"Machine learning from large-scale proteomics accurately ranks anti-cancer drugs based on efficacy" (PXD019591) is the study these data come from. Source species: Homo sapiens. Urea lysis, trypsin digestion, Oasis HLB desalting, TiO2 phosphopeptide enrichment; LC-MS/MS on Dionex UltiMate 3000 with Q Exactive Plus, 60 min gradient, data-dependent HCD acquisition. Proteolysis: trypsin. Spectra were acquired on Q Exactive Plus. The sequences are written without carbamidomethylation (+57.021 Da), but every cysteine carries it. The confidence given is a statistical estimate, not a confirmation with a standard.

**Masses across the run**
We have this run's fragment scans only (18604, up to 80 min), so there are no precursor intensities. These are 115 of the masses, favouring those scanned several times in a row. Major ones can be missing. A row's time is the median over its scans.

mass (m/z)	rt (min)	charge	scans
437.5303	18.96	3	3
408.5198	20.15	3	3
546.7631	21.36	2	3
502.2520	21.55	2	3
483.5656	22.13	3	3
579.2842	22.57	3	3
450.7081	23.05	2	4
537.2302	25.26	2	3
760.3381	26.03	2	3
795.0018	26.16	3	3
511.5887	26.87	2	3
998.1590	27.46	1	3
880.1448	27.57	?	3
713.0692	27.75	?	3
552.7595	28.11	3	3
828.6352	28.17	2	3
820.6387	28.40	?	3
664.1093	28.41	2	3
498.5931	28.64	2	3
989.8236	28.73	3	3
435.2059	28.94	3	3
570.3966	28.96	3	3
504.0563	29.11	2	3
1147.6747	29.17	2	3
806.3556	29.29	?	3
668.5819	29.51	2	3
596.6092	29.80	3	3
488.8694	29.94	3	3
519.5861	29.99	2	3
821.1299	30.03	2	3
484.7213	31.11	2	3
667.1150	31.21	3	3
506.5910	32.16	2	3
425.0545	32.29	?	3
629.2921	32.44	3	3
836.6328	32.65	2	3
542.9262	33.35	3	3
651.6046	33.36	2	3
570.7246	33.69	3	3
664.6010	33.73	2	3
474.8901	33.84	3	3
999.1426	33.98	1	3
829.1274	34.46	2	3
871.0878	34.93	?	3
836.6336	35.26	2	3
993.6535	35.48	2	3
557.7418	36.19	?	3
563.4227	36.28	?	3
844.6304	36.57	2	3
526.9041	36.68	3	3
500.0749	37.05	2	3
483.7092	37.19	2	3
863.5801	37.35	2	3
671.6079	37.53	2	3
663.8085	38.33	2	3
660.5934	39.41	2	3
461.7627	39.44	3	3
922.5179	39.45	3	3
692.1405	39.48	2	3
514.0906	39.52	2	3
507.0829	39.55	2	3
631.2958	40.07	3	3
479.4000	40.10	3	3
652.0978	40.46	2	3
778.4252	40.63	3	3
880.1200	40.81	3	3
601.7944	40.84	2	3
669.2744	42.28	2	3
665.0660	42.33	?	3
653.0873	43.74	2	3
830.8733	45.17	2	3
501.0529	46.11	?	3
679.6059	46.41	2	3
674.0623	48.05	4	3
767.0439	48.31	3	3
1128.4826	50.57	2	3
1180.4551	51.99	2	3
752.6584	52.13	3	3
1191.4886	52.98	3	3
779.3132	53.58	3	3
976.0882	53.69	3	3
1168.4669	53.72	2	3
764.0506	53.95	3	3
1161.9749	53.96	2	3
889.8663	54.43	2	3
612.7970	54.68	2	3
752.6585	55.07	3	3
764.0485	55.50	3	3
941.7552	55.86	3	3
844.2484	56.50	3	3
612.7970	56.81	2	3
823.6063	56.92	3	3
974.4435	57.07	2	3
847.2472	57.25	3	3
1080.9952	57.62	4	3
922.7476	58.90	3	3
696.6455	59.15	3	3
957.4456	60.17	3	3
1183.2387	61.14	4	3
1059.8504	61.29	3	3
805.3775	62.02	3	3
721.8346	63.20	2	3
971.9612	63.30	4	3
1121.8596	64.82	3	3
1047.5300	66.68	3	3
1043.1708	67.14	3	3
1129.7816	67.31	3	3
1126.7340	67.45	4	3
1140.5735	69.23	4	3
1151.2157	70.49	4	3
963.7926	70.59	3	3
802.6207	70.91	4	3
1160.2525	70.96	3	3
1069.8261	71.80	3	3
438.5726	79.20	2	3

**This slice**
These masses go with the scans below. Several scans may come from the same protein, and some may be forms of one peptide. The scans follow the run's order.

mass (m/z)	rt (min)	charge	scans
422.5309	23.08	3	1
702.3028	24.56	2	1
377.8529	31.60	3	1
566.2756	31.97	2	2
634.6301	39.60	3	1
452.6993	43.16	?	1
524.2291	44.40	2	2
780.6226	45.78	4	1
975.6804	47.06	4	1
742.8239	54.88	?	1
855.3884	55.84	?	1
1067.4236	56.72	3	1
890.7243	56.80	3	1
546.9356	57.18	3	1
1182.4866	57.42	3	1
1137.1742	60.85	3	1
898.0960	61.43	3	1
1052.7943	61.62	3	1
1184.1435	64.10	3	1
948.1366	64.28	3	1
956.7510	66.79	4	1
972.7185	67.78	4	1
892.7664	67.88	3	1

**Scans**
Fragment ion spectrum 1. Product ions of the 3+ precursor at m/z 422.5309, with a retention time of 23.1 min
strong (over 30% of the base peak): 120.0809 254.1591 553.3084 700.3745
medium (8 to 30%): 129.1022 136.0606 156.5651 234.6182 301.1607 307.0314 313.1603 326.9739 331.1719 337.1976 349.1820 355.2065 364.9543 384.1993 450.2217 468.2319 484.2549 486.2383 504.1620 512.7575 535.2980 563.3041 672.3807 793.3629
Ion assignments: 254.1591 is b2 +RP, 355.2065 is b3 +T, 553.3084 is b5 +PT, 700.3745 is b6 +F, 331.1719 is y3-H3PO4, 468.2319 is y4-H3PO4, 234.6182 is y4-H3PO4++, 337.1976 is b3-H2O, 535.2980 is b5-H2O, 672.3807 is a6, 120.0809 is F immonium
Hits: {"RPTPTFHSS(ph)R": 0.55, "RPTPTFHS(ph)SR": 0.40}

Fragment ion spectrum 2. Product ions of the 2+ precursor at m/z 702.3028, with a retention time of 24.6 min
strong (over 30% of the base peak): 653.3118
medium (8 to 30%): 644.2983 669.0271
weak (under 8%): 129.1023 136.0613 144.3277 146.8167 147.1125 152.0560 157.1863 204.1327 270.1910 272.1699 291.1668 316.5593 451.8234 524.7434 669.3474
Ion assignments: 147.1125 is y1 +K, 204.1327 is y2 +G, 291.1668 is y3 +S, 270.1910 is b2 +RL, 129.1023 is y1-H2O, 653.3118 is precursor-H3PO4++
Hits: {"RLS(ph)QSMESNSGK": 0.30, "RLSQS(ph)MESNSGK": 0.30, "RLSQSMES(ph)NSGK": 0.25}

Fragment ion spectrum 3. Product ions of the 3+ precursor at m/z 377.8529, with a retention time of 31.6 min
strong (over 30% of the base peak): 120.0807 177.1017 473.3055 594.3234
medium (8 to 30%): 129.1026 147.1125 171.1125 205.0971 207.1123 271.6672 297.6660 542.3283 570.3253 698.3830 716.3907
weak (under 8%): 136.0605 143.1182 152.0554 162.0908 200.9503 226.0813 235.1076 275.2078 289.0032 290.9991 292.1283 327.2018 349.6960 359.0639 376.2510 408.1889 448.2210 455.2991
Ion assignments: 147.1125 is y1 +K, 275.2078 is y2 +K, 376.2510 is y3 +T, 473.3055 is y4 +P, 171.1125 is b2 +LG, 129.1026 is y1-H2O, 455.2991 is y4-H2O, 542.3283 is y5-H3PO4, 271.6672 is y5-H3PO4++, 716.3907 is y7-H3PO4, 143.1182 is a2, 292.1283 is internal GFS, 327.2018 is internal PTK, 120.0807 is F immonium
Hits: {"LGFSSS(ph)PTKK": 0.95}

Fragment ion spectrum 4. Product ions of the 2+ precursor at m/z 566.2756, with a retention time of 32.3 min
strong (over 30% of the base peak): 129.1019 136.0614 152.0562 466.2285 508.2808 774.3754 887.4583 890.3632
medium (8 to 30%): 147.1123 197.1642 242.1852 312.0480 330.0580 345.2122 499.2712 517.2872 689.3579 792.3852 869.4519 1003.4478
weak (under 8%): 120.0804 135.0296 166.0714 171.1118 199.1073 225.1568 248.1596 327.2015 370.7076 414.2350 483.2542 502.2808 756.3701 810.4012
Ion assignments: 147.1123 is y1 +K, 248.1596 is y2 +T, 345.2122 is y3 +P, 890.3632 is y8, 1003.4478 is y9 +L, 242.1852 is b2 +KL, 129.1019 is y1-H2O, 327.2015 is y3-H2O, 414.2350 is y4-H3PO4, 792.3852 is y8-H3PO4, 225.1568 is b2-NH3, 689.3579 is b7-H3PO4, 887.4583 is b9-H3PO4, 517.2872 is precursor-H3PO4++, 120.0804 is F immonium
Hits: {"KLGFSSS(ph)PTK": 0.80, "KLGFS(ph)SSPTK": 0.10, "KLGFSS(ph)SPTK": 0.10}

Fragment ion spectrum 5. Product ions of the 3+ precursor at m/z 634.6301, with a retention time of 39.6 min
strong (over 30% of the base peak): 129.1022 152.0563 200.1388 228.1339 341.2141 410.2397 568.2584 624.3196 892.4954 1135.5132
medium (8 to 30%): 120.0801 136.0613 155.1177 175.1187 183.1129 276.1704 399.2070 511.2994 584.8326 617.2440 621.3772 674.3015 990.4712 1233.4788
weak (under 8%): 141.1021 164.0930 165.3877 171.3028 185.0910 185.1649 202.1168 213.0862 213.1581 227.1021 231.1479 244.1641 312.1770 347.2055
Ion assignments: 175.1187 is y1 +R, 312.1770 is y2 +H, 399.2070 is y3 +S, 624.3196 is y5 +PQ, 1233.4788 is y10, 617.2440 is y10++, 228.1339 is b2 +NI, 341.2141 is b3 +L, 1135.5132 is y10-H3PO4, 568.2584 is y10-H3PO4++, 200.1388 is a2, 185.1649 is internal LV-CO, 213.1581 is internal LV, 227.1021 is internal PE
Hits: {"NILVQTPESES(ph)PQSHR": 0.75, "NILVQTPES(ph)ESPQSHR": 0.15}

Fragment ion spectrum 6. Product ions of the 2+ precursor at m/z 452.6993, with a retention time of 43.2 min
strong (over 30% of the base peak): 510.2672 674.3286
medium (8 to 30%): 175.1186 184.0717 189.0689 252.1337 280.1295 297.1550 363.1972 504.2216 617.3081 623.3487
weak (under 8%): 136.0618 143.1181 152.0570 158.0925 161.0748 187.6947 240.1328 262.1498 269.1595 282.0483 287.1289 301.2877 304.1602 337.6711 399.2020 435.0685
Ion assignments: 175.1186 is y1 +R, 262.1498 is y2 +S, 363.1972 is y3 +T, 510.2672 is y4 +F, 623.3487 is y5 +L, 282.0483 is b2 +S(ph)N, 158.0925 is y1-NH3, 184.0717 is b2-H3PO4, 297.1550 is b3-H3PO4
Hits: {"S(ph)NLFTSR": 0.50, "S(ph)NIFTSR": 0.50}

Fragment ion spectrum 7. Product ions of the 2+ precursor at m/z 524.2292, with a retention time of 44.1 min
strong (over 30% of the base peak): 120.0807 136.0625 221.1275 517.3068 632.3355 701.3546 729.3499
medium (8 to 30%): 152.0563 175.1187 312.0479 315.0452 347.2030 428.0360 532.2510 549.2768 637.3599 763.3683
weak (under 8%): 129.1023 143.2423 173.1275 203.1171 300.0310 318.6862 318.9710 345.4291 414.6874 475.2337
Ion assignments: 175.1187 is y1 +R, 347.2030 is y3 +AT, 517.3068 is y5 +GL, 632.3355 is y6 +D, 701.3546 is y7-H3PO4, 221.1275 is a2, 475.2337 is precursor-H3PO4++, 120.0807 is F immonium
Hits: {"TFS(ph)DGLATR": 0.95}

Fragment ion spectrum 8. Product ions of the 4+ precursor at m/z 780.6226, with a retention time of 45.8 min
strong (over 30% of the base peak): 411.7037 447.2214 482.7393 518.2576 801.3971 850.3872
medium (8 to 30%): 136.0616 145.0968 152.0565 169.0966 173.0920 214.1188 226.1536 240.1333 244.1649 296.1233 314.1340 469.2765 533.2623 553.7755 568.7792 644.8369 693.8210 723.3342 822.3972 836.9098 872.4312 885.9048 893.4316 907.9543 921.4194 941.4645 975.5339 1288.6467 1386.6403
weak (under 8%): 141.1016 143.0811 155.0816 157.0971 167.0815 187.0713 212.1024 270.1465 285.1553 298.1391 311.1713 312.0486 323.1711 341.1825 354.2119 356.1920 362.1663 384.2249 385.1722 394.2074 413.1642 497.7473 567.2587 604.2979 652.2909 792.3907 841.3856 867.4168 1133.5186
Ion assignments: 244.1649 is y2 +PK, 469.2765 is y4 +PQ, 1386.6403 is y12, 693.8210 is y12++, 850.3872 is y15++ +PSE, 567.2587 is y15+++, 885.9048 is y16++ +A, 921.4194 is y17++ +A, 173.0920 is b2 +TA, 270.1465 is b3 +P, 341.1825 is b4 +A, 226.1536 is y2-H2O, 354.2119 is y3-H2O, 975.5339 is y9-H3PO4, 644.8369 is y12-H3PO4++, 801.3971 is y15-H3PO4++, 841.3856 is y15-H2O++, 836.9098 is y16-H3PO4++, 872.4312 is y17-H3PO4++, 907.9543 is y18-H3PO4++, 155.0816 is b2-H2O, 323.1711 is b4-H2O, 394.2074 is b5-H2O, 145.0968 is a2, 141.1016 is internal AP-CO, 143.0811 is internal AA, 169.0966 is internal AP, 187.0713 is internal DA, 214.1188 is internal AAA, 240.1333 is internal APA, 285.1553 is internal AAAA, 296.1233 is internal PSE-H2O, 298.1391 is internal PAE, 311.1713 is internal APAA, 314.1340 is internal PSE, 385.1722 is internal APSE, 413.1642 is internal PAED
Hits: {"TAPAAPAEDAVAAAAAAPSEPSEPSRPS(ph)PQPK": 0.70, "TAPAAPAEDAVAAAAAAPSEPSEPS(ph)RPSPQPK": 0.10, "TAPAAPAEDAVAAAAAAPSEPS(ph)EPSRPSPQPK": 0.10}

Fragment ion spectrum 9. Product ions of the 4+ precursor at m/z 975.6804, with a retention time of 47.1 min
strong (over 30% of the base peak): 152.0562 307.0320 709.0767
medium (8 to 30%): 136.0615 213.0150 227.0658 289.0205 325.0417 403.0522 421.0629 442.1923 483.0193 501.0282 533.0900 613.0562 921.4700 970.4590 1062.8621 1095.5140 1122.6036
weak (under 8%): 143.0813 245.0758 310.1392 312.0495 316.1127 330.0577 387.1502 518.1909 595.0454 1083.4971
Ion assignments: 1122.6036 is y11, 970.4590 is y19++, 143.0813 is b2 +AA, 387.1502 is b4 +ED, 518.1909 is b5 +M, 921.4700 is y19-H3PO4++
Hits: {"AAEDMPEAEQDLERPPT(ph)PAGGRPDS(ph)PGLQAPAGQQR": 0.60}

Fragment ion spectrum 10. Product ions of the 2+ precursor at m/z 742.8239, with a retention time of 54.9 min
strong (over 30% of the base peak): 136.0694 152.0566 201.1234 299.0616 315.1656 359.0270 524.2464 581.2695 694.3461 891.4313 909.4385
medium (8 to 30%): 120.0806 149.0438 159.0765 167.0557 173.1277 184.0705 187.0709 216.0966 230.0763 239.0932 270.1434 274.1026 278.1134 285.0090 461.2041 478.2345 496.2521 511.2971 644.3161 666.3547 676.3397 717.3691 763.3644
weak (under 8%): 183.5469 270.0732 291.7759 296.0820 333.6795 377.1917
Ion assignments: 187.0709 is b2 +DA, 274.1026 is b3 +S, 524.2464 is b5 +LH, 581.2695 is b6 +G, 694.3461 is b7 +L, 909.4385 is b9 +SQ, 201.1234 is y2-H3PO4, 315.1656 is y3-H3PO4, 478.2345 is y4-H3PO4, 676.3397 is b7-H2O, 763.3644 is b8-H2O, 891.4313 is b9-H2O, 159.0765 is a2, 496.2521 is a5, 666.3547 is a7, 216.0966 is internal SQ, 278.1134 is internal YN
Hits: {"DASLHGLSQYNS(ph)L": 0.98}

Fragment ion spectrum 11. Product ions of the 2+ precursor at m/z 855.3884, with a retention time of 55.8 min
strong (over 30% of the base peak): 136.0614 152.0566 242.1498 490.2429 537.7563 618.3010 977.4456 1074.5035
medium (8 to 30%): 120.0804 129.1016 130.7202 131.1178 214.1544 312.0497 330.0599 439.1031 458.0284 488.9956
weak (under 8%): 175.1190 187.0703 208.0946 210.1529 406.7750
Ion assignments: 175.1190 is y1 +R, 490.2429 is y4 +PMS, 618.3010 is y5 +Q, 1074.5035 is y9, 537.7563 is y9++, 242.1498 is b2 +LQ, 977.4456 is b8, 214.1544 is a2, 120.0804 is F immonium
Hits: {"LQINS(ph)PPFDQPMSR": 0.90}

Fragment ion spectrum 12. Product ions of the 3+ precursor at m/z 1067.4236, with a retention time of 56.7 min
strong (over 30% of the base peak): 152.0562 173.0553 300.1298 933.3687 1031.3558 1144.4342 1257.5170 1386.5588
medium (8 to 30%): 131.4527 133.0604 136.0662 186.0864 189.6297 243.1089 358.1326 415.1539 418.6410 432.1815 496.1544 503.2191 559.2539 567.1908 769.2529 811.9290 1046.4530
Ion assignments: 133.0604 is y1 +N, 432.1815 is y5, 503.2191 is y6 +A, 496.1544 is b4, 567.1908 is b5 +A, 769.2529 is b7 +SD, 1031.3558 is b9 +FD, 1144.4342 is b10 +L, 1257.5170 is b11 +L, 1386.5588 is b12 +E, 173.0553 is y2-NH3, 300.1298 is y3-H2O, 358.1326 is y4-NH3, 415.1539 is y5-NH3, 933.3687 is b9-H3PO4, 1046.4530 is b10-H3PO4, 186.0864 is internal GQ, 243.1089 is internal GGQ
Hits: {"RGS(ph)DASDFDLLETQSACSDTSESSAAGGQGN": 0.80, "RGSDAS(ph)DFDLLETQSACSDTSESSAAGGQGN": 0.10}

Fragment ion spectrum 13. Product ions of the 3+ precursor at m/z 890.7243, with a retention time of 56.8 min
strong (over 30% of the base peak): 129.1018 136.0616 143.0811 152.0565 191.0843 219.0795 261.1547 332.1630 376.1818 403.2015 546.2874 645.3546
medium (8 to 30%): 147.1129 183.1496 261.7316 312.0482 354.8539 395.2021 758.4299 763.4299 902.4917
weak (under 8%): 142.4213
Ion assignments: 147.1129 is y1 +K, 261.1547 is y2 +N, 376.1818 is y3 +D, 546.2874 is y5 +GI, 645.3546 is y6 +V, 902.4917 is y9 +GSL, 219.0795 is b2 +SM, 332.1630 is b3 +L, 403.2015 is b4 +A, 129.1018 is y1-H2O, 191.0843 is a2
Hits: {"SMLAIS(ph)GHLDSDDDSGSGSLVGIDNK": 0.25, "SMLAISGHLDSDDDS(ph)GSGSLVGIDNK": 0.25, "SMLAISGHLDS(ph)DDDSGSGSLVGIDNK": 0.20, "SMLAISGHLDSDDDSGS(ph)GSLVGIDNK": 0.15}

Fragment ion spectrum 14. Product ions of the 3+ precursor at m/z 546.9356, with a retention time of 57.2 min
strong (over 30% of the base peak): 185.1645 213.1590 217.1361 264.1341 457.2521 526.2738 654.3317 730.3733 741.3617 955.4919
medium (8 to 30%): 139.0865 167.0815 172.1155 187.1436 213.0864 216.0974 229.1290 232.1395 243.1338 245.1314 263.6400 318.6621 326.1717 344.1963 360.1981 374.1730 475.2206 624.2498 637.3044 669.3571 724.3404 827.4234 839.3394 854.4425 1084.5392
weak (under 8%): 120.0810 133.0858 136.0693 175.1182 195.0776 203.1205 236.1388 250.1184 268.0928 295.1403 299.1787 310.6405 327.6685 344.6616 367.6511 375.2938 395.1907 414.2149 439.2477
Ion assignments: no assignments
Hits: unassigned

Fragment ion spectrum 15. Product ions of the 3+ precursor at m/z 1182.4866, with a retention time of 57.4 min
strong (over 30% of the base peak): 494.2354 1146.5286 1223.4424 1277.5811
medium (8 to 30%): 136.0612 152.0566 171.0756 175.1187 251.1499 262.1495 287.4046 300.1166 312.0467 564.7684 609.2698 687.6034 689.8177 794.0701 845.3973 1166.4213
Ion assignments: 175.1187 is y1 +R, 262.1495 is y2 +S, 494.2354 is y4 +TM, 609.2698 is y5 +D, 251.1499 is b2 +HL, 1146.5286 is b11, 1277.5811 is b12 +M, 689.8177 is b13++ +T, 1166.4213 is y10-H3PO4, 1223.4424 is y11-H3PO4, 564.7684 is b11-H2O++, 845.3973 is b16-H2O++
Hits: {"HLAGYESSSTLMTSELESTSLGDS(ph)DEEDTMSR": 0.90}

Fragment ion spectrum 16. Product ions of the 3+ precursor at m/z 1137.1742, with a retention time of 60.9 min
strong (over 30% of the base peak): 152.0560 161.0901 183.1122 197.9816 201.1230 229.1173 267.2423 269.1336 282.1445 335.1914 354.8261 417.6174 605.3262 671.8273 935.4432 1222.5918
Ion assignments: 335.1914 is y3 +TSK, 605.3262 is y6 +QAA, 935.4432 is y9 +SQD, 1222.5918 is y12 +SSL, 229.1173 is b2 +EV, 282.1445 is b3-H2O, 201.1230 is a2
Hits: {"EVAATEEDVTRLPS(ph)PTS(ph)PFSSLSQDQAATSK": 0.25, "EVAAT(ph)EEDVTRLPS(ph)PTSPFSSLSQDQAATSK": 0.05, "EVAAT(ph)EEDVTRLPSPTS(ph)PFSSLSQDQAATSK": 0.05}

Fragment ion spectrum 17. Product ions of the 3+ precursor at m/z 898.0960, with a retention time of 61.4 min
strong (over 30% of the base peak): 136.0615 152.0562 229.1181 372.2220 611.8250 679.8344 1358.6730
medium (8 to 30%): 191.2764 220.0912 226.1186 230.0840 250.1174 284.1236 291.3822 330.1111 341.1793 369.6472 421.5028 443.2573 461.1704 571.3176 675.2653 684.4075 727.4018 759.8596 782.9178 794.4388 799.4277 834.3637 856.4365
Ion assignments: 372.2220 is y4, 443.2573 is y5 +A, 571.3176 is y6 +Q, 684.4075 is y7 +I, 799.4277 is y8 +D, 1358.6730 is y13, 679.8344 is y13++, 229.1181 is b2 +VE, 675.2653 is b6-H2O, 226.1186 is internal APG, 461.1704 is internal PSM(ox)E
Hits: {"VEVTS(ph)PNLDVSLPSM(ox)EVDIQAPGAK": 0.70, "VEVT(ph)SPNLDVSLPSM(ox)EVDIQAPGAK": 0.10, "VEVTSPNLDVS(ph)LPSM(ox)EVDIQAPGAK": 0.05}

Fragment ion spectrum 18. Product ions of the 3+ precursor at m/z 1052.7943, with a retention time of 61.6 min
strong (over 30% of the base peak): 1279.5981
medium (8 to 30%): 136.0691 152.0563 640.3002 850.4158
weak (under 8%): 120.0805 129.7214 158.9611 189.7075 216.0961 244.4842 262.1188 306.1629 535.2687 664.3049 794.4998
Ion assignments: 306.1629 is y2 +MR, 535.2687 is y4 +TQ, 664.3049 is y5 +E, 850.4158 is y7 +SV, 1279.5981 is y12, 640.3002 is y12++, 262.1188 is internal FN, 120.0805 is F immonium
Hits: {"VS(ph)PSSTEADGELYVFNTPSGTSSVETQMR": 0.30, "VSPS(ph)STEADGELYVFNTPSGTSSVETQMR": 0.05, "VSPSS(ph)TEADGELYVFNTPSGTSSVETQMR": 0.05, "VSPSSTEADGELYVFNT(ph)PSGTSSVETQMR": 0.05}

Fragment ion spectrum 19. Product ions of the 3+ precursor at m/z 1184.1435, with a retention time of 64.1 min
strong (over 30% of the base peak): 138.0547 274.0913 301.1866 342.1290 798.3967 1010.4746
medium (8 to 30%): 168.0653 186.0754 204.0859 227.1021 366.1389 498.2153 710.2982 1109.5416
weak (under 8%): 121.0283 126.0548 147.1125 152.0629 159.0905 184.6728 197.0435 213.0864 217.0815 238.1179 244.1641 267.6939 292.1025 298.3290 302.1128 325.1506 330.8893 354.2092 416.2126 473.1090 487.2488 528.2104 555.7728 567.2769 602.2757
Ion assignments: 147.1125 is y1 +K, 301.1866 is y3 +PG, 416.2126 is y4 +D, 487.2488 is y5 +A, 602.2757 is y6 +D, 798.3967 is y8 +PV, 1010.4746 is y10 +PD, 1109.5416 is y11 +V, 217.0815 is b2 +TD, 567.2769 is b6-H3PO4, 213.0864 is internal DP, 227.1021 is internal EP, 302.1128 is internal DW, 342.1290 is internal PED, 498.2153 is internal PVDAD, 528.2104 is internal PEDW, 159.0905 is W immonium
Hits: {"TDPAS(ph)LETGQDSEDDSGEPEDWVPDPVDADPGK": 0.25, "TDPASLETGQDS(ph)EDDSGEPEDWVPDPVDADPGK": 0.25, "TDPASLETGQDSEDDS(ph)GEPEDWVPDPVDADPGK": 0.20, "TDPASLET(ph)GQDSEDDSGEPEDWVPDPVDADPGK": 0.15}

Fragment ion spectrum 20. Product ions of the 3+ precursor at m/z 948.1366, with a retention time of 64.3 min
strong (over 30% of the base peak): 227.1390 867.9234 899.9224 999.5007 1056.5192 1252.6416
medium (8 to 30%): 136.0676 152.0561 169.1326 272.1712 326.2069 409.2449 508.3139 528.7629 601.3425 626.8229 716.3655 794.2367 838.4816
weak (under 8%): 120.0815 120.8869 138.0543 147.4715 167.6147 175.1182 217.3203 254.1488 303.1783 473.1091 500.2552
Ion assignments: 175.1182 is y1 +R, 303.1783 is y2 +Q, 601.3425 is y5 +QAV, 716.3655 is y6 +D, 999.5007 is y8 +PW, 500.2552 is y8++, 1056.5192 is y9 +G, 528.7629 is y9++, 1252.6416 is y11 +PV, 626.8229 is y11++, 227.1390 is b2 +(ac)-AL, 326.2069 is b3 +V, 409.2449 is b4-H2O, 508.3139 is b5-H2O, 838.4816 is b8-H3PO4, 254.1488 is internal PVG
Hits: {"(ac)-ALVTVSRS(ph)PPGSGASTPVGPWDQAVQR": 0.50, "(ac)-ALVT(ph)VSRSPPGSGASTPVGPWDQAVQR": 0.25, "(ac)-ALVTVS(ph)RSPPGSGASTPVGPWDQAVQR": 0.10}

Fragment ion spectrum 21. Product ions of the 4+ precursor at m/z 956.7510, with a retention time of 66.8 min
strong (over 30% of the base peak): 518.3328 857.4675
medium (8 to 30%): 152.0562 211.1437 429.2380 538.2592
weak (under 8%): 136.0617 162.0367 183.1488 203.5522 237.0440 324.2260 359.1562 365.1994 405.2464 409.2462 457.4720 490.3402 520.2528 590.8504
Ion assignments: no assignments
Hits: not identified

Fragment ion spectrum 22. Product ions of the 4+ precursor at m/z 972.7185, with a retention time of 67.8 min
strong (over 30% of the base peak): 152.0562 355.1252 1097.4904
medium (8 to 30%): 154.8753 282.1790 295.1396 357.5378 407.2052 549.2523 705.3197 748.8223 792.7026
Ion assignments: 407.2052 is y3 +MTR, 1097.4904 is y10, 549.2523 is y10++, 705.3197 is y14++, 282.1790 is internal PIA
Hits: {"ENSGSSSIGIPIAVPTPS(ph)PPTIGPAAPGSAPGSQYGTMTR": 0.15, "ENSGSSSIGIPIAVPT(ph)PSPPTIGPAAPGSAPGSQYGTMTR": 0.10, "ENSGSSS(ph)IGIPIAVPTPSPPTIGPAAPGSAPGSQYGTMTR": 0.05, "ENSGS(ph)SSIGIPIAVPTPSPPTIGPAAPGSAPGSQYGTMTR": 0.05}

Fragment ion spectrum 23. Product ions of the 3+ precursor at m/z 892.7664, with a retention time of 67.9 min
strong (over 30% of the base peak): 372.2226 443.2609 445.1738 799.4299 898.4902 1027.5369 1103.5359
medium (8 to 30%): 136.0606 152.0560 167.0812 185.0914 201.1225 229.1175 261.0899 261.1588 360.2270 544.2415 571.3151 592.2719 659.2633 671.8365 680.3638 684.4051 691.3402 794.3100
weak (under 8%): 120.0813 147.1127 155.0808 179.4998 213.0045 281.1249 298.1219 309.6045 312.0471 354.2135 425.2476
Ion assignments: 147.1127 is y1 +K, 372.2226 is y4 +PGA, 443.2609 is y5 +A, 571.3151 is y6 +Q, 684.4051 is y7 +I, 799.4299 is y8 +D, 898.4902 is y9 +V, 1027.5369 is y10 +E, 671.8365 is y13++ +PSM, 229.1175 is b2 +VE, 354.2135 is y4-H2O, 201.1225 is a2, 155.0808 is internal PG, 167.0812 is internal PS-H2O, 185.0914 is internal PS, 261.0899 is internal ME, 445.1738 is internal PSME, 544.2415 is internal PSMEV
Hits: {"VEVTS(ph)PNLDVSLPSMEVDIQAPGAK": 0.60, "VEVTSPNLDVS(ph)LPSMEVDIQAPGAK": 0.15, "VEVT(ph)SPNLDVSLPSMEVDIQAPGAK": 0.10}

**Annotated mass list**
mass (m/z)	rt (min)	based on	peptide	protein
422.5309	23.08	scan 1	RPTPTFHSS(ph)R (site uncertain)	MACF1
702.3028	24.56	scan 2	RLS(ph)QSMESNSGK (site uncertain)	DENND2A
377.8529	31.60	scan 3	LGFSSS(ph)PTKK	AHNAK2
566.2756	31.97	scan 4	KLGFSSS(ph)PTK (site uncertain)	AHNAK2
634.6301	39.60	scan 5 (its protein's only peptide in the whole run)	NILVQTPESES(ph)PQSHR (site uncertain)	TRIM9 (rests on one peptide)
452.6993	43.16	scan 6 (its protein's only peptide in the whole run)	S(ph)NLFTSR (I or L uncertain)	AGAP3 (or a close relative) (rests on one peptide)
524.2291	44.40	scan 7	TFS(ph)DGLATR	PHLDB1
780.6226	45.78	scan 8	TAPAAPAEDAVAAAAAAPSEPSEPSRPS(ph)PQPK (site uncertain)	PHLDA2
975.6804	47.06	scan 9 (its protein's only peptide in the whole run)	AAEDMPEAEQDLERPPT(ph)PAGGRPDS(ph)PGLQAPAGQQR (uncertain)	APBA1, if the peptide is right (rests on one peptide)
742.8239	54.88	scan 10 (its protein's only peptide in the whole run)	DASLHGLSQYNS(ph)L	MTCL1 (rests on one peptide)
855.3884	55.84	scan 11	LQINS(ph)PPFDQPMSR	CDK17
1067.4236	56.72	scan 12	RGS(ph)DASDFDLLETQSACSDTSESSAAGGQGN (site uncertain)	MACF1
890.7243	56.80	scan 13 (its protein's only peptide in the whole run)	SMLAIS(ph)GHLDSDDDSGSGSLVGIDNK (site uncertain)	TSC22D4 (rests on one peptide)
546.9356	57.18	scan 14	unassigned	-
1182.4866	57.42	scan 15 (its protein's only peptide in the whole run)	HLAGYESSSTLMTSELESTSLGDS(ph)DEEDTMSR	DVL2 (rests on one peptide)
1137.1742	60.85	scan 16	EVAATEEDVTRLPS(ph)PTS(ph)PFSSLSQDQAATSK (only a guess)	LMO7, if the peptide is right
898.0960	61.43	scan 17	VEVTS(ph)PNLDVSLPSM(ox)EVDIQAPGAK (site uncertain)	AHNAK2
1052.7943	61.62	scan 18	VS(ph)PSSTEADGELYVFNTPSGTSSVETQMR (only a guess)	GAB1 (or a close relative), if the peptide is right
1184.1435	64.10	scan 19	TDPAS(ph)LETGQDSEDDSGEPEDWVPDPVDADPGK (site uncertain)	ANAPC2
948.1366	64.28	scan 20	(ac)-ALVTVSRS(ph)PPGSGASTPVGPWDQAVQR (only a guess)	SSH3, if the peptide is right
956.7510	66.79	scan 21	unassigned	-
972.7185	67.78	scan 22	ENSGSSSIGIPIAVPTPS(ph)PPTIGPAAPGSAPGSQYGTMTR (only a guess)	ABI1, if the peptide is right
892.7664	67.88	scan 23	VEVTS(ph)PNLDVSLPSMEVDIQAPGAK (site uncertain)	AHNAK2

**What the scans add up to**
- Scans 1 and 12: 2 peptides of Microtubule-actin cross-linking factor 1, isoforms 1/2/3/4/5 (MACF1, Q9UPN3). These scans cover residues 7271-7280 and 7328-7358 of its 7388 residues.
- Scans 3, 4, 17 and 23: 3 peptides of Protein AHNAK2 (AHNAK2, Q8IVF2). These scans cover residues 4415-4439 and 5701-5711 of its 5795 residues.